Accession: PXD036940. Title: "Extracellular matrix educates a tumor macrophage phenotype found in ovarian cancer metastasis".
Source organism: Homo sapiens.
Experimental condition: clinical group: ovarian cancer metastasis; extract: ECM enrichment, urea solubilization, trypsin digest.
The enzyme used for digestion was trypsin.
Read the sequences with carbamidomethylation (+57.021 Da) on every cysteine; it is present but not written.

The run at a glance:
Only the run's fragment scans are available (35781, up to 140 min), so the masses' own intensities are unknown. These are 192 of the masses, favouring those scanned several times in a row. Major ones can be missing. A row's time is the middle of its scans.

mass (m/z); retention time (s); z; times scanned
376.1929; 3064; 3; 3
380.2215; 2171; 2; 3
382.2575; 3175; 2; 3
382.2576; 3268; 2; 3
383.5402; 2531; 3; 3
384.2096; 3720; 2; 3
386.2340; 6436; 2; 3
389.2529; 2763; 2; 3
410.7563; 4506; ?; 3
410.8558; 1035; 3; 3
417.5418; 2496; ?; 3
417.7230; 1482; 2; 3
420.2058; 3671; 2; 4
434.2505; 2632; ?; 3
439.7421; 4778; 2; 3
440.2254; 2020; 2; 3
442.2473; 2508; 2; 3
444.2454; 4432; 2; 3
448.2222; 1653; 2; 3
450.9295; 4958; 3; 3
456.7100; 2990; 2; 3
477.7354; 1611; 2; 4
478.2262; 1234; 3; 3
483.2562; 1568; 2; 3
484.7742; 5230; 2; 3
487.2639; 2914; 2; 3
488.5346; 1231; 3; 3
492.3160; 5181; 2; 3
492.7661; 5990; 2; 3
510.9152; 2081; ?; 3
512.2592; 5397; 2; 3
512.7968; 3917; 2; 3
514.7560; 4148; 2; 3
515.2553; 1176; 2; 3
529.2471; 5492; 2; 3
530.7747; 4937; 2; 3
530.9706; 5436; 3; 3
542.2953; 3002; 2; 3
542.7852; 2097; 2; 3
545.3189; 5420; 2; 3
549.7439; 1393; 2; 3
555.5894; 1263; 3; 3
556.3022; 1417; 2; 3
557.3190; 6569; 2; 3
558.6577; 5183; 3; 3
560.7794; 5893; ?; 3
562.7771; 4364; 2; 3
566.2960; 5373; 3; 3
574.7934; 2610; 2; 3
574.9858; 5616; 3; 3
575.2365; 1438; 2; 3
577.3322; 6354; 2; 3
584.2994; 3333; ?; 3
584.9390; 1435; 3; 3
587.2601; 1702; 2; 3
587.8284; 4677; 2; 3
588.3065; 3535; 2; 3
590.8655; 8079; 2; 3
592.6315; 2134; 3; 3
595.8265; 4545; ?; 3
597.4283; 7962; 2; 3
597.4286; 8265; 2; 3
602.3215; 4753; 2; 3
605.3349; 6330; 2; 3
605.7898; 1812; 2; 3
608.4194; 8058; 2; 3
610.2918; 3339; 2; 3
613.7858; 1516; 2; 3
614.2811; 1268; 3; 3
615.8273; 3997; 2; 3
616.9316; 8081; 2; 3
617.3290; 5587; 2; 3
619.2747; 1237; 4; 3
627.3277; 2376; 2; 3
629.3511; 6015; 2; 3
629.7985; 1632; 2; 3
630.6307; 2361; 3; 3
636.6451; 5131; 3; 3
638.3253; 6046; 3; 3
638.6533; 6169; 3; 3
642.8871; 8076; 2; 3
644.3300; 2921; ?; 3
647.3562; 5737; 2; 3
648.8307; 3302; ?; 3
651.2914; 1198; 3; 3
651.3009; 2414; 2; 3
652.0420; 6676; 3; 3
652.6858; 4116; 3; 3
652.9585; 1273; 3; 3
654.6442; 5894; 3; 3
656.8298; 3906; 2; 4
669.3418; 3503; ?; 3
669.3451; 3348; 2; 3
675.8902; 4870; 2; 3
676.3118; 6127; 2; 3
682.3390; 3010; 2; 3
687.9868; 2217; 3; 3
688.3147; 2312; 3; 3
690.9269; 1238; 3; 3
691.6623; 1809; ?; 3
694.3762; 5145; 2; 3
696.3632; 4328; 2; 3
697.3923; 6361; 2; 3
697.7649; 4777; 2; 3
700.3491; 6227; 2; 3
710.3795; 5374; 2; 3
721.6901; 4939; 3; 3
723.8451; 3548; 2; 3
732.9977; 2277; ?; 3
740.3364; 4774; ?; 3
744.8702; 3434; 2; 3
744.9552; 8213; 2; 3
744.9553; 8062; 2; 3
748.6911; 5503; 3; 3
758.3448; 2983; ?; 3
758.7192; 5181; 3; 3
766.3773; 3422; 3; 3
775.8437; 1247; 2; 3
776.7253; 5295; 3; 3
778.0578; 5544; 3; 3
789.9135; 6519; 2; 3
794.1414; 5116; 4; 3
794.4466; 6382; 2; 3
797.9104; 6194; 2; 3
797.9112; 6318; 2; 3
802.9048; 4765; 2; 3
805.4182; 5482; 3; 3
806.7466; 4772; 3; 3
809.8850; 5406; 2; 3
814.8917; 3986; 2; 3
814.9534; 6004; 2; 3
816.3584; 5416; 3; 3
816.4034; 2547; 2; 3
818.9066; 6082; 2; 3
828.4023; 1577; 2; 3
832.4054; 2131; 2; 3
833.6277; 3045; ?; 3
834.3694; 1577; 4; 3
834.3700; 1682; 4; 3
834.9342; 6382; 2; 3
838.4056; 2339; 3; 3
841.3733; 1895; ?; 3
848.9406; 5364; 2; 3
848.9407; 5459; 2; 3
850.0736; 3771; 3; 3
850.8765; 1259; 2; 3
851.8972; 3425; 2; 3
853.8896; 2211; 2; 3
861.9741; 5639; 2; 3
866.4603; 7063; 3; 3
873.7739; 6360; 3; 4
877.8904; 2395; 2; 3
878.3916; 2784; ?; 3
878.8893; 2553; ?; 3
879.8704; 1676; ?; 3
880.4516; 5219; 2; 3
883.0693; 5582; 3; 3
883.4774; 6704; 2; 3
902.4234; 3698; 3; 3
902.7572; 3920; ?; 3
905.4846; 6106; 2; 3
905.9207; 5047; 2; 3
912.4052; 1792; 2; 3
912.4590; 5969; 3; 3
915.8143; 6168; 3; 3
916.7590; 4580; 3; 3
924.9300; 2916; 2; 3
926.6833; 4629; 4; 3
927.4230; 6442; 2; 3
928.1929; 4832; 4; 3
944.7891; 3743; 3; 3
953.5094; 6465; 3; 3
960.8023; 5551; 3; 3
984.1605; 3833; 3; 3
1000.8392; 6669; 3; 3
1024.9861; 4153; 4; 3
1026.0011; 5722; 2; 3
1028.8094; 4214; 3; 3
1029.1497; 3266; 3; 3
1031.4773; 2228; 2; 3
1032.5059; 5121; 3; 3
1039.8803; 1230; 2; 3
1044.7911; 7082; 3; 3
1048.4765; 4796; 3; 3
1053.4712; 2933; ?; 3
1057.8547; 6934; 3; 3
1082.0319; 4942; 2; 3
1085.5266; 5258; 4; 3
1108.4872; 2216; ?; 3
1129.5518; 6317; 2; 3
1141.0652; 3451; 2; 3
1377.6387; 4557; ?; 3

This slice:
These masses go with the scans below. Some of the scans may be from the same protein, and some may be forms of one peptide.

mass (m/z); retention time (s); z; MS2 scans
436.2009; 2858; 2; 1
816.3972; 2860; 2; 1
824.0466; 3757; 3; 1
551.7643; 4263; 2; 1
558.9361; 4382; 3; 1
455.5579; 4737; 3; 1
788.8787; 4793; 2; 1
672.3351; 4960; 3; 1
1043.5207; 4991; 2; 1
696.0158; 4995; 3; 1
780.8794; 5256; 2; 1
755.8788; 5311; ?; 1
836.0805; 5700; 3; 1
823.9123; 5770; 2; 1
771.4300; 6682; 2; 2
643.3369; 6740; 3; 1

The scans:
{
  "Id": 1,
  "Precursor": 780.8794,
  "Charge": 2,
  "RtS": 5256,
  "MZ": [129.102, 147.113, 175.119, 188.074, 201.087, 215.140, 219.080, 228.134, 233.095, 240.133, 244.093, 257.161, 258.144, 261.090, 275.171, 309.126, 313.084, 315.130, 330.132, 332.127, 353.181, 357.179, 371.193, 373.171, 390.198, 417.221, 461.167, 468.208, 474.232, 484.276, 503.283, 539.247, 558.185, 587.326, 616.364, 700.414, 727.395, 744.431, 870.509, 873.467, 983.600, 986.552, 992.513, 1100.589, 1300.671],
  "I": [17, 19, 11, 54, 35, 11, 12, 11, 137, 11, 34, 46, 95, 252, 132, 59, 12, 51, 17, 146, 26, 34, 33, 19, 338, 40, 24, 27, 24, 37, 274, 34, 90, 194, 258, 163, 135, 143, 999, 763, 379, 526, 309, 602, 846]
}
Explained peaks:
129.102  y1-H2O
147.113  y1
201.087  internal-EA
228.134  internal-NL
233.095  a2
244.093  internal-EN
257.161  y2-H2O
258.144  y2-NH3
261.090  b2
275.171  y2
315.130  internal-AEN
330.132  internal-EAE
332.127  b3
353.181  internal-LEQ-H2O
357.179  internal-ENL
371.193  internal-LEQ
373.171  y3-NH3
390.198  y3
461.167  b4
484.276  internal-LEQL
503.283  y4
558.185  b5-NH3
616.364  y5
727.395  y6-NH3
744.431  y6
873.467  y7
986.552  y8
1100.589  y9
1300.671  y11
Peptide call: MEAENLEQLIDQK
Conf.: 0.99

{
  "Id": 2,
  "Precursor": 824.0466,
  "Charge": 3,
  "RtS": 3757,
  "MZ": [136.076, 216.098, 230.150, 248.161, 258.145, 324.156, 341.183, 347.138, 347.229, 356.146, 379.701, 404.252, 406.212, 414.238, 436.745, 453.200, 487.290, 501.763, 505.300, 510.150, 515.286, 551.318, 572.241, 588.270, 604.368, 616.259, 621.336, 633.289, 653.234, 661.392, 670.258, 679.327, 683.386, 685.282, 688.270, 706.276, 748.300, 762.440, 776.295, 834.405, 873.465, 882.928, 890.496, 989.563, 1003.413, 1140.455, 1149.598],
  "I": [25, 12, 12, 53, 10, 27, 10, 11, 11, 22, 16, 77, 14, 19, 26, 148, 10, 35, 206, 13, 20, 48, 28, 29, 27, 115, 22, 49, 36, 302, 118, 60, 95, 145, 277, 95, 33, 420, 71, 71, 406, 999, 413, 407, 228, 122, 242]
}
Explained peaks:
136.076  Y immonium
216.098  internal-TN
230.150  y2-H2O
248.161  y2
258.145  internal-TGV
324.156  internal-PPE
347.229  y3
356.146  internal-PEE
404.252  y4
436.745  y9-H2O 2+
453.200  internal-PPEE
487.290  y5-H2O
505.300  y5
604.368  y6
616.259  internal-PPEEY
661.392  y7
688.270  b7-H2O
706.276  b7
762.440  y8
776.295  internal-PPEEYC
834.405  y15 2+
873.465  y9-NH3
882.928  y16 2+
890.496  y9
989.563  y10
1140.455  b11-H2O
1149.598  y11
Peptide call: ATNTCGTPPEEYCVQTGVTGVTK
Conf.: 0.99

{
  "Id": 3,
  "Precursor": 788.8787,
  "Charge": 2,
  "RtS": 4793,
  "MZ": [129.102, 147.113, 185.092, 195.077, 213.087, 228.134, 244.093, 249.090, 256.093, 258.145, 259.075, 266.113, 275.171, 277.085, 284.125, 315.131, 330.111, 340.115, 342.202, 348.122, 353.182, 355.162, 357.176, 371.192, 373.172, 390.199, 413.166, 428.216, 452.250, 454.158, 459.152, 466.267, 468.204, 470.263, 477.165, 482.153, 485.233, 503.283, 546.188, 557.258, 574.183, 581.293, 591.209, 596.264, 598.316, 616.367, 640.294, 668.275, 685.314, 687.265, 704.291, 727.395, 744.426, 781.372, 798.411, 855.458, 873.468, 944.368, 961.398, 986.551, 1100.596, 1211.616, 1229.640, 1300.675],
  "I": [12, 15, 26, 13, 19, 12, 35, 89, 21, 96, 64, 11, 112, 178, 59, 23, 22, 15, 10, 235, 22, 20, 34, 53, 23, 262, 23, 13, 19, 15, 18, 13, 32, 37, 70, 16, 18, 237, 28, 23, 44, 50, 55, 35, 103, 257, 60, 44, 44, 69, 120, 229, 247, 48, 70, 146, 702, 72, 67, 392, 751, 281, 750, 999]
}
Against scan 1, the neutral mass is about 16.00 Da heavier. Shared peaks include scan 1's y3, y4, y5, y6, y7, y8, y9 and y11. Shifted by that mass: scan 1's b2 to 277.085, b3 to 348.122, b4 to 477.165.
Explained peaks:
129.102  y1-H2O
147.113  y1
213.087  b2-CH4SO
228.134  internal-NL
244.093  internal-EN
249.090  a2
258.145  y2-NH3
259.075  b2-H2O
275.171  y2
277.085  b2
284.125  b3-CH4SO
315.131  internal-AEN
330.111  b3-H2O
342.202  internal-LID
348.122  b3
353.182  internal-LEQ-H2O
357.176  internal-ENL
371.192  internal-LEQ
373.172  y3-NH3
390.199  y3
413.166  b4-CH4SO
428.216  internal-AENL
459.152  b4-H2O
470.263  internal-QLID
477.165  b4
485.233  internal-NLEQ
503.283  y4
574.183  b5-NH3
591.209  b5
616.367  y5
640.294  b6-CH4SO
687.265  b6-NH3
704.291  b6
727.395  y6-NH3
744.426  y6
855.458  y7-H2O
873.468  y7
944.368  b8-NH3
961.398  b8
986.551  y8
1100.596  y9
1229.640  y10
1300.675  y11
Peptide call: M(+15.99)EAENLEQLIDQK
Conf.: 0.99

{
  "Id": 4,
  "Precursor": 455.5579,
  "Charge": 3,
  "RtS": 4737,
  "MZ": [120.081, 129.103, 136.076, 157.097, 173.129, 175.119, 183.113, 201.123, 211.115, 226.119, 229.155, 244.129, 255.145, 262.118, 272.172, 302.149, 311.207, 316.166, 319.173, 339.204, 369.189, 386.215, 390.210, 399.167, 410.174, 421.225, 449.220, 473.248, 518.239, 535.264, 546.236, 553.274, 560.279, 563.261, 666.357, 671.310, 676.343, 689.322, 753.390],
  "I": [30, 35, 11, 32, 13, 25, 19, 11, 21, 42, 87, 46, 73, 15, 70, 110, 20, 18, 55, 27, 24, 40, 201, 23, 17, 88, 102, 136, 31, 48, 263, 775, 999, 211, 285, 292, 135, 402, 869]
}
Explained peaks:
120.081  F immonium
175.119  y1
255.145  y2-NH3
262.118  internal-FN
272.172  y2
302.149  b3
369.189  y3-NH3
386.215  y3
421.225  a4
449.220  b4
473.248  y4
535.264  a5
546.236  b5-NH3
560.279  y5
563.261  b5
671.310  y6-H2O
676.343  b6
689.322  y6
Peptide call: PGFFNLESSNPR
Conf.: 0.99

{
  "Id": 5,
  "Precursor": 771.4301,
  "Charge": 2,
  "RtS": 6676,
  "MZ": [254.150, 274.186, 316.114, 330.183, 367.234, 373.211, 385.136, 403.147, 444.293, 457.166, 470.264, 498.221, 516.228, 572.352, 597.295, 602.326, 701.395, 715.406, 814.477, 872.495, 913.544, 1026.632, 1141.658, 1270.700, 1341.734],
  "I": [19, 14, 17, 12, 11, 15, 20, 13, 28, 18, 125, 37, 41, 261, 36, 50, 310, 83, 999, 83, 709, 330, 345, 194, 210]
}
Explained peaks:
254.150  b3-H2O
274.186  y2
316.114  internal-AED
403.147  internal-SAED
444.293  y4
498.221  b5-H2O
516.228  b5
572.352  y6
701.395  y7
814.477  y8
913.544  y9
1026.632  y10
1141.658  y11
1270.700  y12
1341.734  y13
Peptide call: LSAEDLVLEGAGLRV
Conf.: 0.99

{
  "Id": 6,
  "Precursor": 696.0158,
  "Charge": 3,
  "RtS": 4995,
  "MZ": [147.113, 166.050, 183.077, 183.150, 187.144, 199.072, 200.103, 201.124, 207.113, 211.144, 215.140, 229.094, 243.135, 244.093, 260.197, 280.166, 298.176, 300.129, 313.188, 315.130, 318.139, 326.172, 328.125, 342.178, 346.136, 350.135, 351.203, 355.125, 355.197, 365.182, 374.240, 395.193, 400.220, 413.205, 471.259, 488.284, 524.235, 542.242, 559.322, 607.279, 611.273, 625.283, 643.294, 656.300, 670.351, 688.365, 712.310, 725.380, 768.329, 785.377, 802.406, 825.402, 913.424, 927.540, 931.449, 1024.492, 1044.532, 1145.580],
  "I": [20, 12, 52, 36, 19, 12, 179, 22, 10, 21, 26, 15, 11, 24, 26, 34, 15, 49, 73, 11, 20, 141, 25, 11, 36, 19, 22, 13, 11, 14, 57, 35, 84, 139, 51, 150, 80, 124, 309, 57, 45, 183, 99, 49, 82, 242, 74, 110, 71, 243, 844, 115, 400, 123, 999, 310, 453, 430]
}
Explained peaks:
147.113  y1
183.077  b2-NH3
183.150  internal-PL-CO
187.144  internal-TL-CO
200.103  b2
201.124  internal-LS
211.144  internal-PL
215.140  internal-TL
229.094  internal-NN
243.135  internal-LE
244.093  internal-EN
260.197  y2
280.166  y5 2+
298.176  internal-LSP
300.129  internal-ANN
313.188  b3
315.130  internal-NEA
326.172  internal-PLD
342.178  internal-NNI
374.240  y3
400.220  b4
413.205  internal-SPLD
471.259  y4-NH3
488.284  y4
542.242  internal-PLDSE
559.322  y5
643.294  internal-PLDSET
670.351  y6-H2O
688.365  y6
725.380  b7
785.377  y7-NH3
802.406  y7
931.449  y8
1024.492  b10-H2O
1044.532  y9
1145.580  y10
Peptide call: AQLSPLDSETLENEANNIK
Conf.: 0.99

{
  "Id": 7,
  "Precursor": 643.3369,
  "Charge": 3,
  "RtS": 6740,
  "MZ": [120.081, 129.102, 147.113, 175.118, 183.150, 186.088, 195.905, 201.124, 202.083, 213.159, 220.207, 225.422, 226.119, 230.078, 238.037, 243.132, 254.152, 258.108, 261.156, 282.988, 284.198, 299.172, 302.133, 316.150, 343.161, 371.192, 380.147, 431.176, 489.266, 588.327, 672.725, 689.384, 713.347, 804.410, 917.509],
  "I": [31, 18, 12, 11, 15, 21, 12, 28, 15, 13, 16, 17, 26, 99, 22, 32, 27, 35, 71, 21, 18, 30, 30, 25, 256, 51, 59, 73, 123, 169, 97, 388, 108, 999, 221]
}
Explained peaks:
129.102  y1-H2O
147.113  y1
186.088  internal-GQ
201.124  internal-TV
202.083  a2
230.078  b2
243.132  internal-LE
258.108  internal-EQ
261.156  y2
299.172  internal-QLG
316.150  internal-DTV
343.161  b3
371.192  internal-LEQ
431.176  internal-DTVD
489.266  y4
689.384  y6
713.347  b6
804.410  y7
Peptide call: NDLLEQLGQLDTVDLNK
Conf.: 0.99

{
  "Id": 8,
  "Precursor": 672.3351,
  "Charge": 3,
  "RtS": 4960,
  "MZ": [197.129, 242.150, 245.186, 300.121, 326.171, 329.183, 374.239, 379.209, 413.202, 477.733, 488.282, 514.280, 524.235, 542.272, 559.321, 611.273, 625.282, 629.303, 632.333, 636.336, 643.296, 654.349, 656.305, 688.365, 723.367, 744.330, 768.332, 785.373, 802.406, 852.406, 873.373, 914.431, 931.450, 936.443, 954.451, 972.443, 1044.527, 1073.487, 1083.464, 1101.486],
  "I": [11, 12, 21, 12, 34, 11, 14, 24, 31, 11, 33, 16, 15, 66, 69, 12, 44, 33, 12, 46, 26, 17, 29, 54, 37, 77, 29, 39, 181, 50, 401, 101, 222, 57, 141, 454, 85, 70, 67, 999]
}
Relative to scan 6, the neutral mass is about 71.04 Da lighter. The peaks in common include scan 6's y3, y4, y5, y6, y7, y8 and y9. Shifted by that mass: that scan's b3 to 242.150 (b2 here), b4 to 329.183 (b3 here), b7 to 654.349 (b6 here).
Explained peaks:
242.150  b2
326.171  internal-PLD
329.183  b3
374.239  y3
413.202  internal-SPLD
488.282  y4
559.321  y5
629.303  y11-NH3 2+
636.336  b6-H2O
643.296  internal-PLDSET
654.349  b6
688.365  y6
723.367  b7-H2O
785.373  y7-NH3
802.406  y7
852.406  b8-H2O
914.431  y8-NH3
931.450  y8
954.451  b9-NH3
1044.527  y9
Peptide call: QLSPLDSETLENEANNIK
Conf.: 0.99

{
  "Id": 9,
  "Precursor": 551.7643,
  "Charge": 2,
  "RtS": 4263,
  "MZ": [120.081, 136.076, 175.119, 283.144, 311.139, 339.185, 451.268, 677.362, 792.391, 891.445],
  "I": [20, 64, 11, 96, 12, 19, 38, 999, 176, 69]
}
Explained peaks:
120.081  F immonium
136.076  Y immonium
175.119  y1
283.144  a2
311.139  b2
339.185  y5 2+
451.268  y3
677.362  y5
792.391  y6
Peptide call: YFDPELYR
Conf.: 0.99

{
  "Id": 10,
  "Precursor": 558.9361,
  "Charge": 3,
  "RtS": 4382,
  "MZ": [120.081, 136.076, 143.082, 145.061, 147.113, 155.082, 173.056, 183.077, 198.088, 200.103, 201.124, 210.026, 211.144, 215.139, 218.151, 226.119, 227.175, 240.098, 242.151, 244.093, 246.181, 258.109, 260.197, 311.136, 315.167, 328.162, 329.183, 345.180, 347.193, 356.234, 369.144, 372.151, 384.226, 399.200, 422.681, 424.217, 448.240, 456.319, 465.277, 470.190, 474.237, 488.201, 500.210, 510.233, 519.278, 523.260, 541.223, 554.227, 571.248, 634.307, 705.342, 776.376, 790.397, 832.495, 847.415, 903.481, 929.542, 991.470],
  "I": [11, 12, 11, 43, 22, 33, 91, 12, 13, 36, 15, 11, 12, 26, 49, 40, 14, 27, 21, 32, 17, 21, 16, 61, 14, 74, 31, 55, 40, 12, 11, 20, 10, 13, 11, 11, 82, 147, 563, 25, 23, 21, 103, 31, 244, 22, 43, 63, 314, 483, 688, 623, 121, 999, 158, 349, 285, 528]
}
Explained peaks:
143.082  internal-AA
145.061  a1
147.113  y1
173.056  b1
200.103  internal-AQ
201.124  y2-NH3
218.151  y2
242.151  internal-ALG
244.093  b2
258.109  internal-AAD
328.162  internal-AQQ
329.183  y3-H2O
347.193  y3
372.151  b3
399.200  internal-AQQA
424.217  y9 2+
448.240  y4
500.210  b4
519.278  y5
554.227  b5-NH3
571.248  b5
634.307  y6
705.342  y7
776.376  y8
847.415  y9
991.470  y11
Peptide call: (+43.01)-EAQQALGSAAADATEAK
Conf.: 0.90

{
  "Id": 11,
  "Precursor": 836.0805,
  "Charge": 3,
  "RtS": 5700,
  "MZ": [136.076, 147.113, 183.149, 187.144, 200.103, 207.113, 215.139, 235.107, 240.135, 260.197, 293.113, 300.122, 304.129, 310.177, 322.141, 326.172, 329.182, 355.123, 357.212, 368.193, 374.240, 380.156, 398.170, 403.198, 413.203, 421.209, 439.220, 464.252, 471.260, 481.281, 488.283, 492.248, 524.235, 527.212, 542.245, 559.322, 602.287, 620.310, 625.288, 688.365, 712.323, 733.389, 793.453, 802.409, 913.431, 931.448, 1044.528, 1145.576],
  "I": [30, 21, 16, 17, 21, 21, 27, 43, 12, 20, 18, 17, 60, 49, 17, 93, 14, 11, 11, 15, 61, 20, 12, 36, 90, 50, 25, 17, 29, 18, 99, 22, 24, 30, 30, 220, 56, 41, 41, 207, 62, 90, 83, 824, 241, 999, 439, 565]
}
Against scan 6, this peptide measures about 420.19 Da heavier. Shared peaks include scan 6's y2, y3, y4, y5, y6, y7, y8 and y9. Moved by the same mass: that scan's b2 to 620.310 (b6 here), b3 to 733.389 (b7 here), b7 to 1145.576 (b11 here).
Explained peaks:
136.076  Y immonium
147.113  y1
187.144  internal-TL-CO
200.103  internal-AQ
207.113  a2
215.139  internal-TL
235.107  b2
260.197  y2
304.129  b3-H2O
322.141  b3
326.172  internal-PLD
329.182  internal-QLS
357.212  y3-NH3
374.240  y3
403.198  b4-H2O
413.203  internal-SPLD
421.209  b4
464.252  a5
471.260  y4-NH3
488.283  y4
492.248  b5
542.245  internal-PLDSE
559.322  y5
602.287  b6-H2O
620.310  b6
688.365  y6
733.389  b7
802.409  y7
913.431  y8-H2O
931.448  y8
1044.528  y9
1145.576  b11
Peptide call: YASVAQLSPLDSETLENEANNIK
Conf.: 0.99

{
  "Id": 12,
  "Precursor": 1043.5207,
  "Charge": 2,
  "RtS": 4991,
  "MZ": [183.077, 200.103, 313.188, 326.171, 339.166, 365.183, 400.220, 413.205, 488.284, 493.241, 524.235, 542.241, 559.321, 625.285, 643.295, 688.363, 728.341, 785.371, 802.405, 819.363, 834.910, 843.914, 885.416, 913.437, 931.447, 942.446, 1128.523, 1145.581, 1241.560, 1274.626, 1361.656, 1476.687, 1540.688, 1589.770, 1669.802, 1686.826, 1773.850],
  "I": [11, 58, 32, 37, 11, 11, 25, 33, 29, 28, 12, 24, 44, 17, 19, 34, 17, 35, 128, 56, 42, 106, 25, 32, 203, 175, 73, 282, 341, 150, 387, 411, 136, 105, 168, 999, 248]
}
The same neutral mass as scan 6, in a different charge state and at about the same time. The peaks in common include that scan's b3, b4, y4, y5, y6, y7, y8 and y10.
Explained peaks:
183.077  b2-NH3
200.103  b2
313.188  b3
326.171  internal-PLD
400.220  b4
413.205  internal-SPLD
488.284  y4
559.321  y5
643.295  internal-PLDSET
688.363  y6
802.405  y7
834.910  y15-H2O 2+
843.914  y15 2+
913.437  y8-H2O
931.447  y8
1145.581  y10
1274.626  y11
1361.656  y12
1476.687  y13
1589.770  y14
1669.802  y15-NH3
1686.826  y15
1773.850  y16
Peptide call: AQLSPLDSETLENEANNIK
Conf.: 0.99

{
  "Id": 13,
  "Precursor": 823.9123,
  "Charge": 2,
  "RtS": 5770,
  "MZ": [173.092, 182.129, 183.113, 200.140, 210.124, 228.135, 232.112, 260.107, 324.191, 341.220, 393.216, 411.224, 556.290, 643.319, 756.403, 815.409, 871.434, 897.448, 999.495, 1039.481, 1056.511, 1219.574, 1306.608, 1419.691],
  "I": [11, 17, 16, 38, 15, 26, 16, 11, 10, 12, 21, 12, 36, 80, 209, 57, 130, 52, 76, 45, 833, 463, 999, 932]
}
Explained peaks:
200.140  a2
210.124  b2-H2O
228.135  b2
324.191  b3-NH3
341.220  b3
411.224  b4-NH3
556.290  y4
643.319  y5
756.403  y6
815.409  prec-NH3 2+
871.434  y7
999.495  y8
1039.481  y9-NH3
1056.511  y9
1219.574  y10
1306.608  y11
1419.691  y12
Peptide call: QVLSYGQN(+0.98)LSFSFR
Conf.: 0.99

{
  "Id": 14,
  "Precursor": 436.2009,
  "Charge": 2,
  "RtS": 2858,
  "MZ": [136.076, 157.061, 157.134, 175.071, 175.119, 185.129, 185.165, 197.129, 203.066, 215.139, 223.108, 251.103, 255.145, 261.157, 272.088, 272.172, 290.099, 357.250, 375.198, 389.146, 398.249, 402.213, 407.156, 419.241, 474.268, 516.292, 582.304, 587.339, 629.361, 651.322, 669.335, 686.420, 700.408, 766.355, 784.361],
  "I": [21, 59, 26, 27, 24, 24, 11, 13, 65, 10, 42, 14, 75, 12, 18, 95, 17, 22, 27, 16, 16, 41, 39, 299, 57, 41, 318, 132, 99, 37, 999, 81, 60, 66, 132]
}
Explained peaks:
136.076  Y immonium
175.071  a2
175.119  y1
203.066  b2
223.108  internal-SY-CO
251.103  internal-SY
255.145  y2-NH3
272.088  b3-H2O
272.172  y2
290.099  b3
402.213  y3-NH3
419.241  y3
582.304  y4
651.322  y5-H2O
669.335  y5
766.355  y6-H2O
784.361  y6
Peptide call: SDSYFPR
Conf.: 0.99

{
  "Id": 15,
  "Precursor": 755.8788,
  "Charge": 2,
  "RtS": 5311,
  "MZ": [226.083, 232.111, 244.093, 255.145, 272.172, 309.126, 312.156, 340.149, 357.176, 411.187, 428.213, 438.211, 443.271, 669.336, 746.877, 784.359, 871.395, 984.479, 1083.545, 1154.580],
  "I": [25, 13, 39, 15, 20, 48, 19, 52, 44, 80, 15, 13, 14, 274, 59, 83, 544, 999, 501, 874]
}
Relative to scan 14, this peptide measures about 639.36 Da heavier. Shared peaks include that scan's y2, y5 and y6.
Explained peaks:
226.083  b2-H2O
244.093  b2
255.145  y2-NH3
272.172  y2
340.149  b3-NH3
357.176  b3
411.187  b4-NH3
428.213  b4
669.336  y5
746.877  prec-H2O 2+
784.359  y6
871.395  y7
984.479  y8
1083.545  y9
1154.580  y10
Peptide call: QDIAVISDSYFPR
Conf.: 0.99

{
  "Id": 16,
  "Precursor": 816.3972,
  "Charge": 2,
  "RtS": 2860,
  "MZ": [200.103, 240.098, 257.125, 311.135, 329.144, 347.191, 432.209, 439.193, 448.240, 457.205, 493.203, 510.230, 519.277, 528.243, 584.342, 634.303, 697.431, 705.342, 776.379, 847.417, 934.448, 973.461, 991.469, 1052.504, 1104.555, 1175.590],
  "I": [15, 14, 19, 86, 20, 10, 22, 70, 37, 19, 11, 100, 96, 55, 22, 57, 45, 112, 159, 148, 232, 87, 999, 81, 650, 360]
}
Against scan 10, the neutral mass is about 43.01 Da lighter. Shared peaks include that scan's y3, y4, y5, y6, y7, y8, y9 and y11. Shifted by that mass: scan 10's b3 to 329.144, b4 to 457.205, b5 to 528.243.
Explained peaks:
200.103  internal-AQ
257.125  internal-QQ
311.135  b3-H2O
329.144  b3
347.191  y3
439.193  b4-H2O
448.240  y4
457.205  b4
510.230  b5-H2O
519.277  y5
528.243  b5
634.303  y6
705.342  y7
776.379  y8
847.417  y9
934.448  y10
973.461  y11-H2O
991.469  y11
1104.555  y12
1175.590  y13
Peptide call: EAQQALGSAAADATEAK
Conf.: 0.99

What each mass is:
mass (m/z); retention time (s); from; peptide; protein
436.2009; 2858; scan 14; SDSYFPR; LAMC1
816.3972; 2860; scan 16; EAQQALGSAAADATEAK; LAMC1
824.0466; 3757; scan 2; ATNTCGTPPEEYCVQTGVTGVTK; LAMC1
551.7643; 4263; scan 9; YFDPELYR; LAMC1
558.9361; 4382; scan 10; (+43.01)-EAQQALGSAAADATEAK; LAMC1
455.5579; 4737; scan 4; PGFFNLESSNPR; LAMC1
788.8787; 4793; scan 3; M(+15.99)EAENLEQLIDQK; LAMC1
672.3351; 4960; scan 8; QLSPLDSETLENEANNIK; LAMC1
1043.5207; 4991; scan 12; AQLSPLDSETLENEANNIK; LAMC1
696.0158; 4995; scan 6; AQLSPLDSETLENEANNIK; LAMC1
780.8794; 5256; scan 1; MEAENLEQLIDQK; LAMC1
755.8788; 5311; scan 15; QDIAVISDSYFPR; LAMC1
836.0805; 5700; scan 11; YASVAQLSPLDSETLENEANNIK; LAMC1
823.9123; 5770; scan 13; QVLSYGQN(+0.98)LSFSFR; LAMC1
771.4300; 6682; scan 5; LSAEDLVLEGAGLRV; LAMC1
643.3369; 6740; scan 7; NDLLEQLGQLDTVDLNK; LAMC1

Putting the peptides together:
- Scans 1, 2, 3, 4, 5, 6, 7, 8, 9, 10, 11, 12, 13, 14, 15 and 16: 13 peptides of Laminin subunit gamma-1 (LAMC1, P11047). These scans cover residues 65-87, 352-359, 479-490, 545-557, 569-582, 590-604, 1268-1303, 1407-1423 and 1518-1534 of its 1609 residues.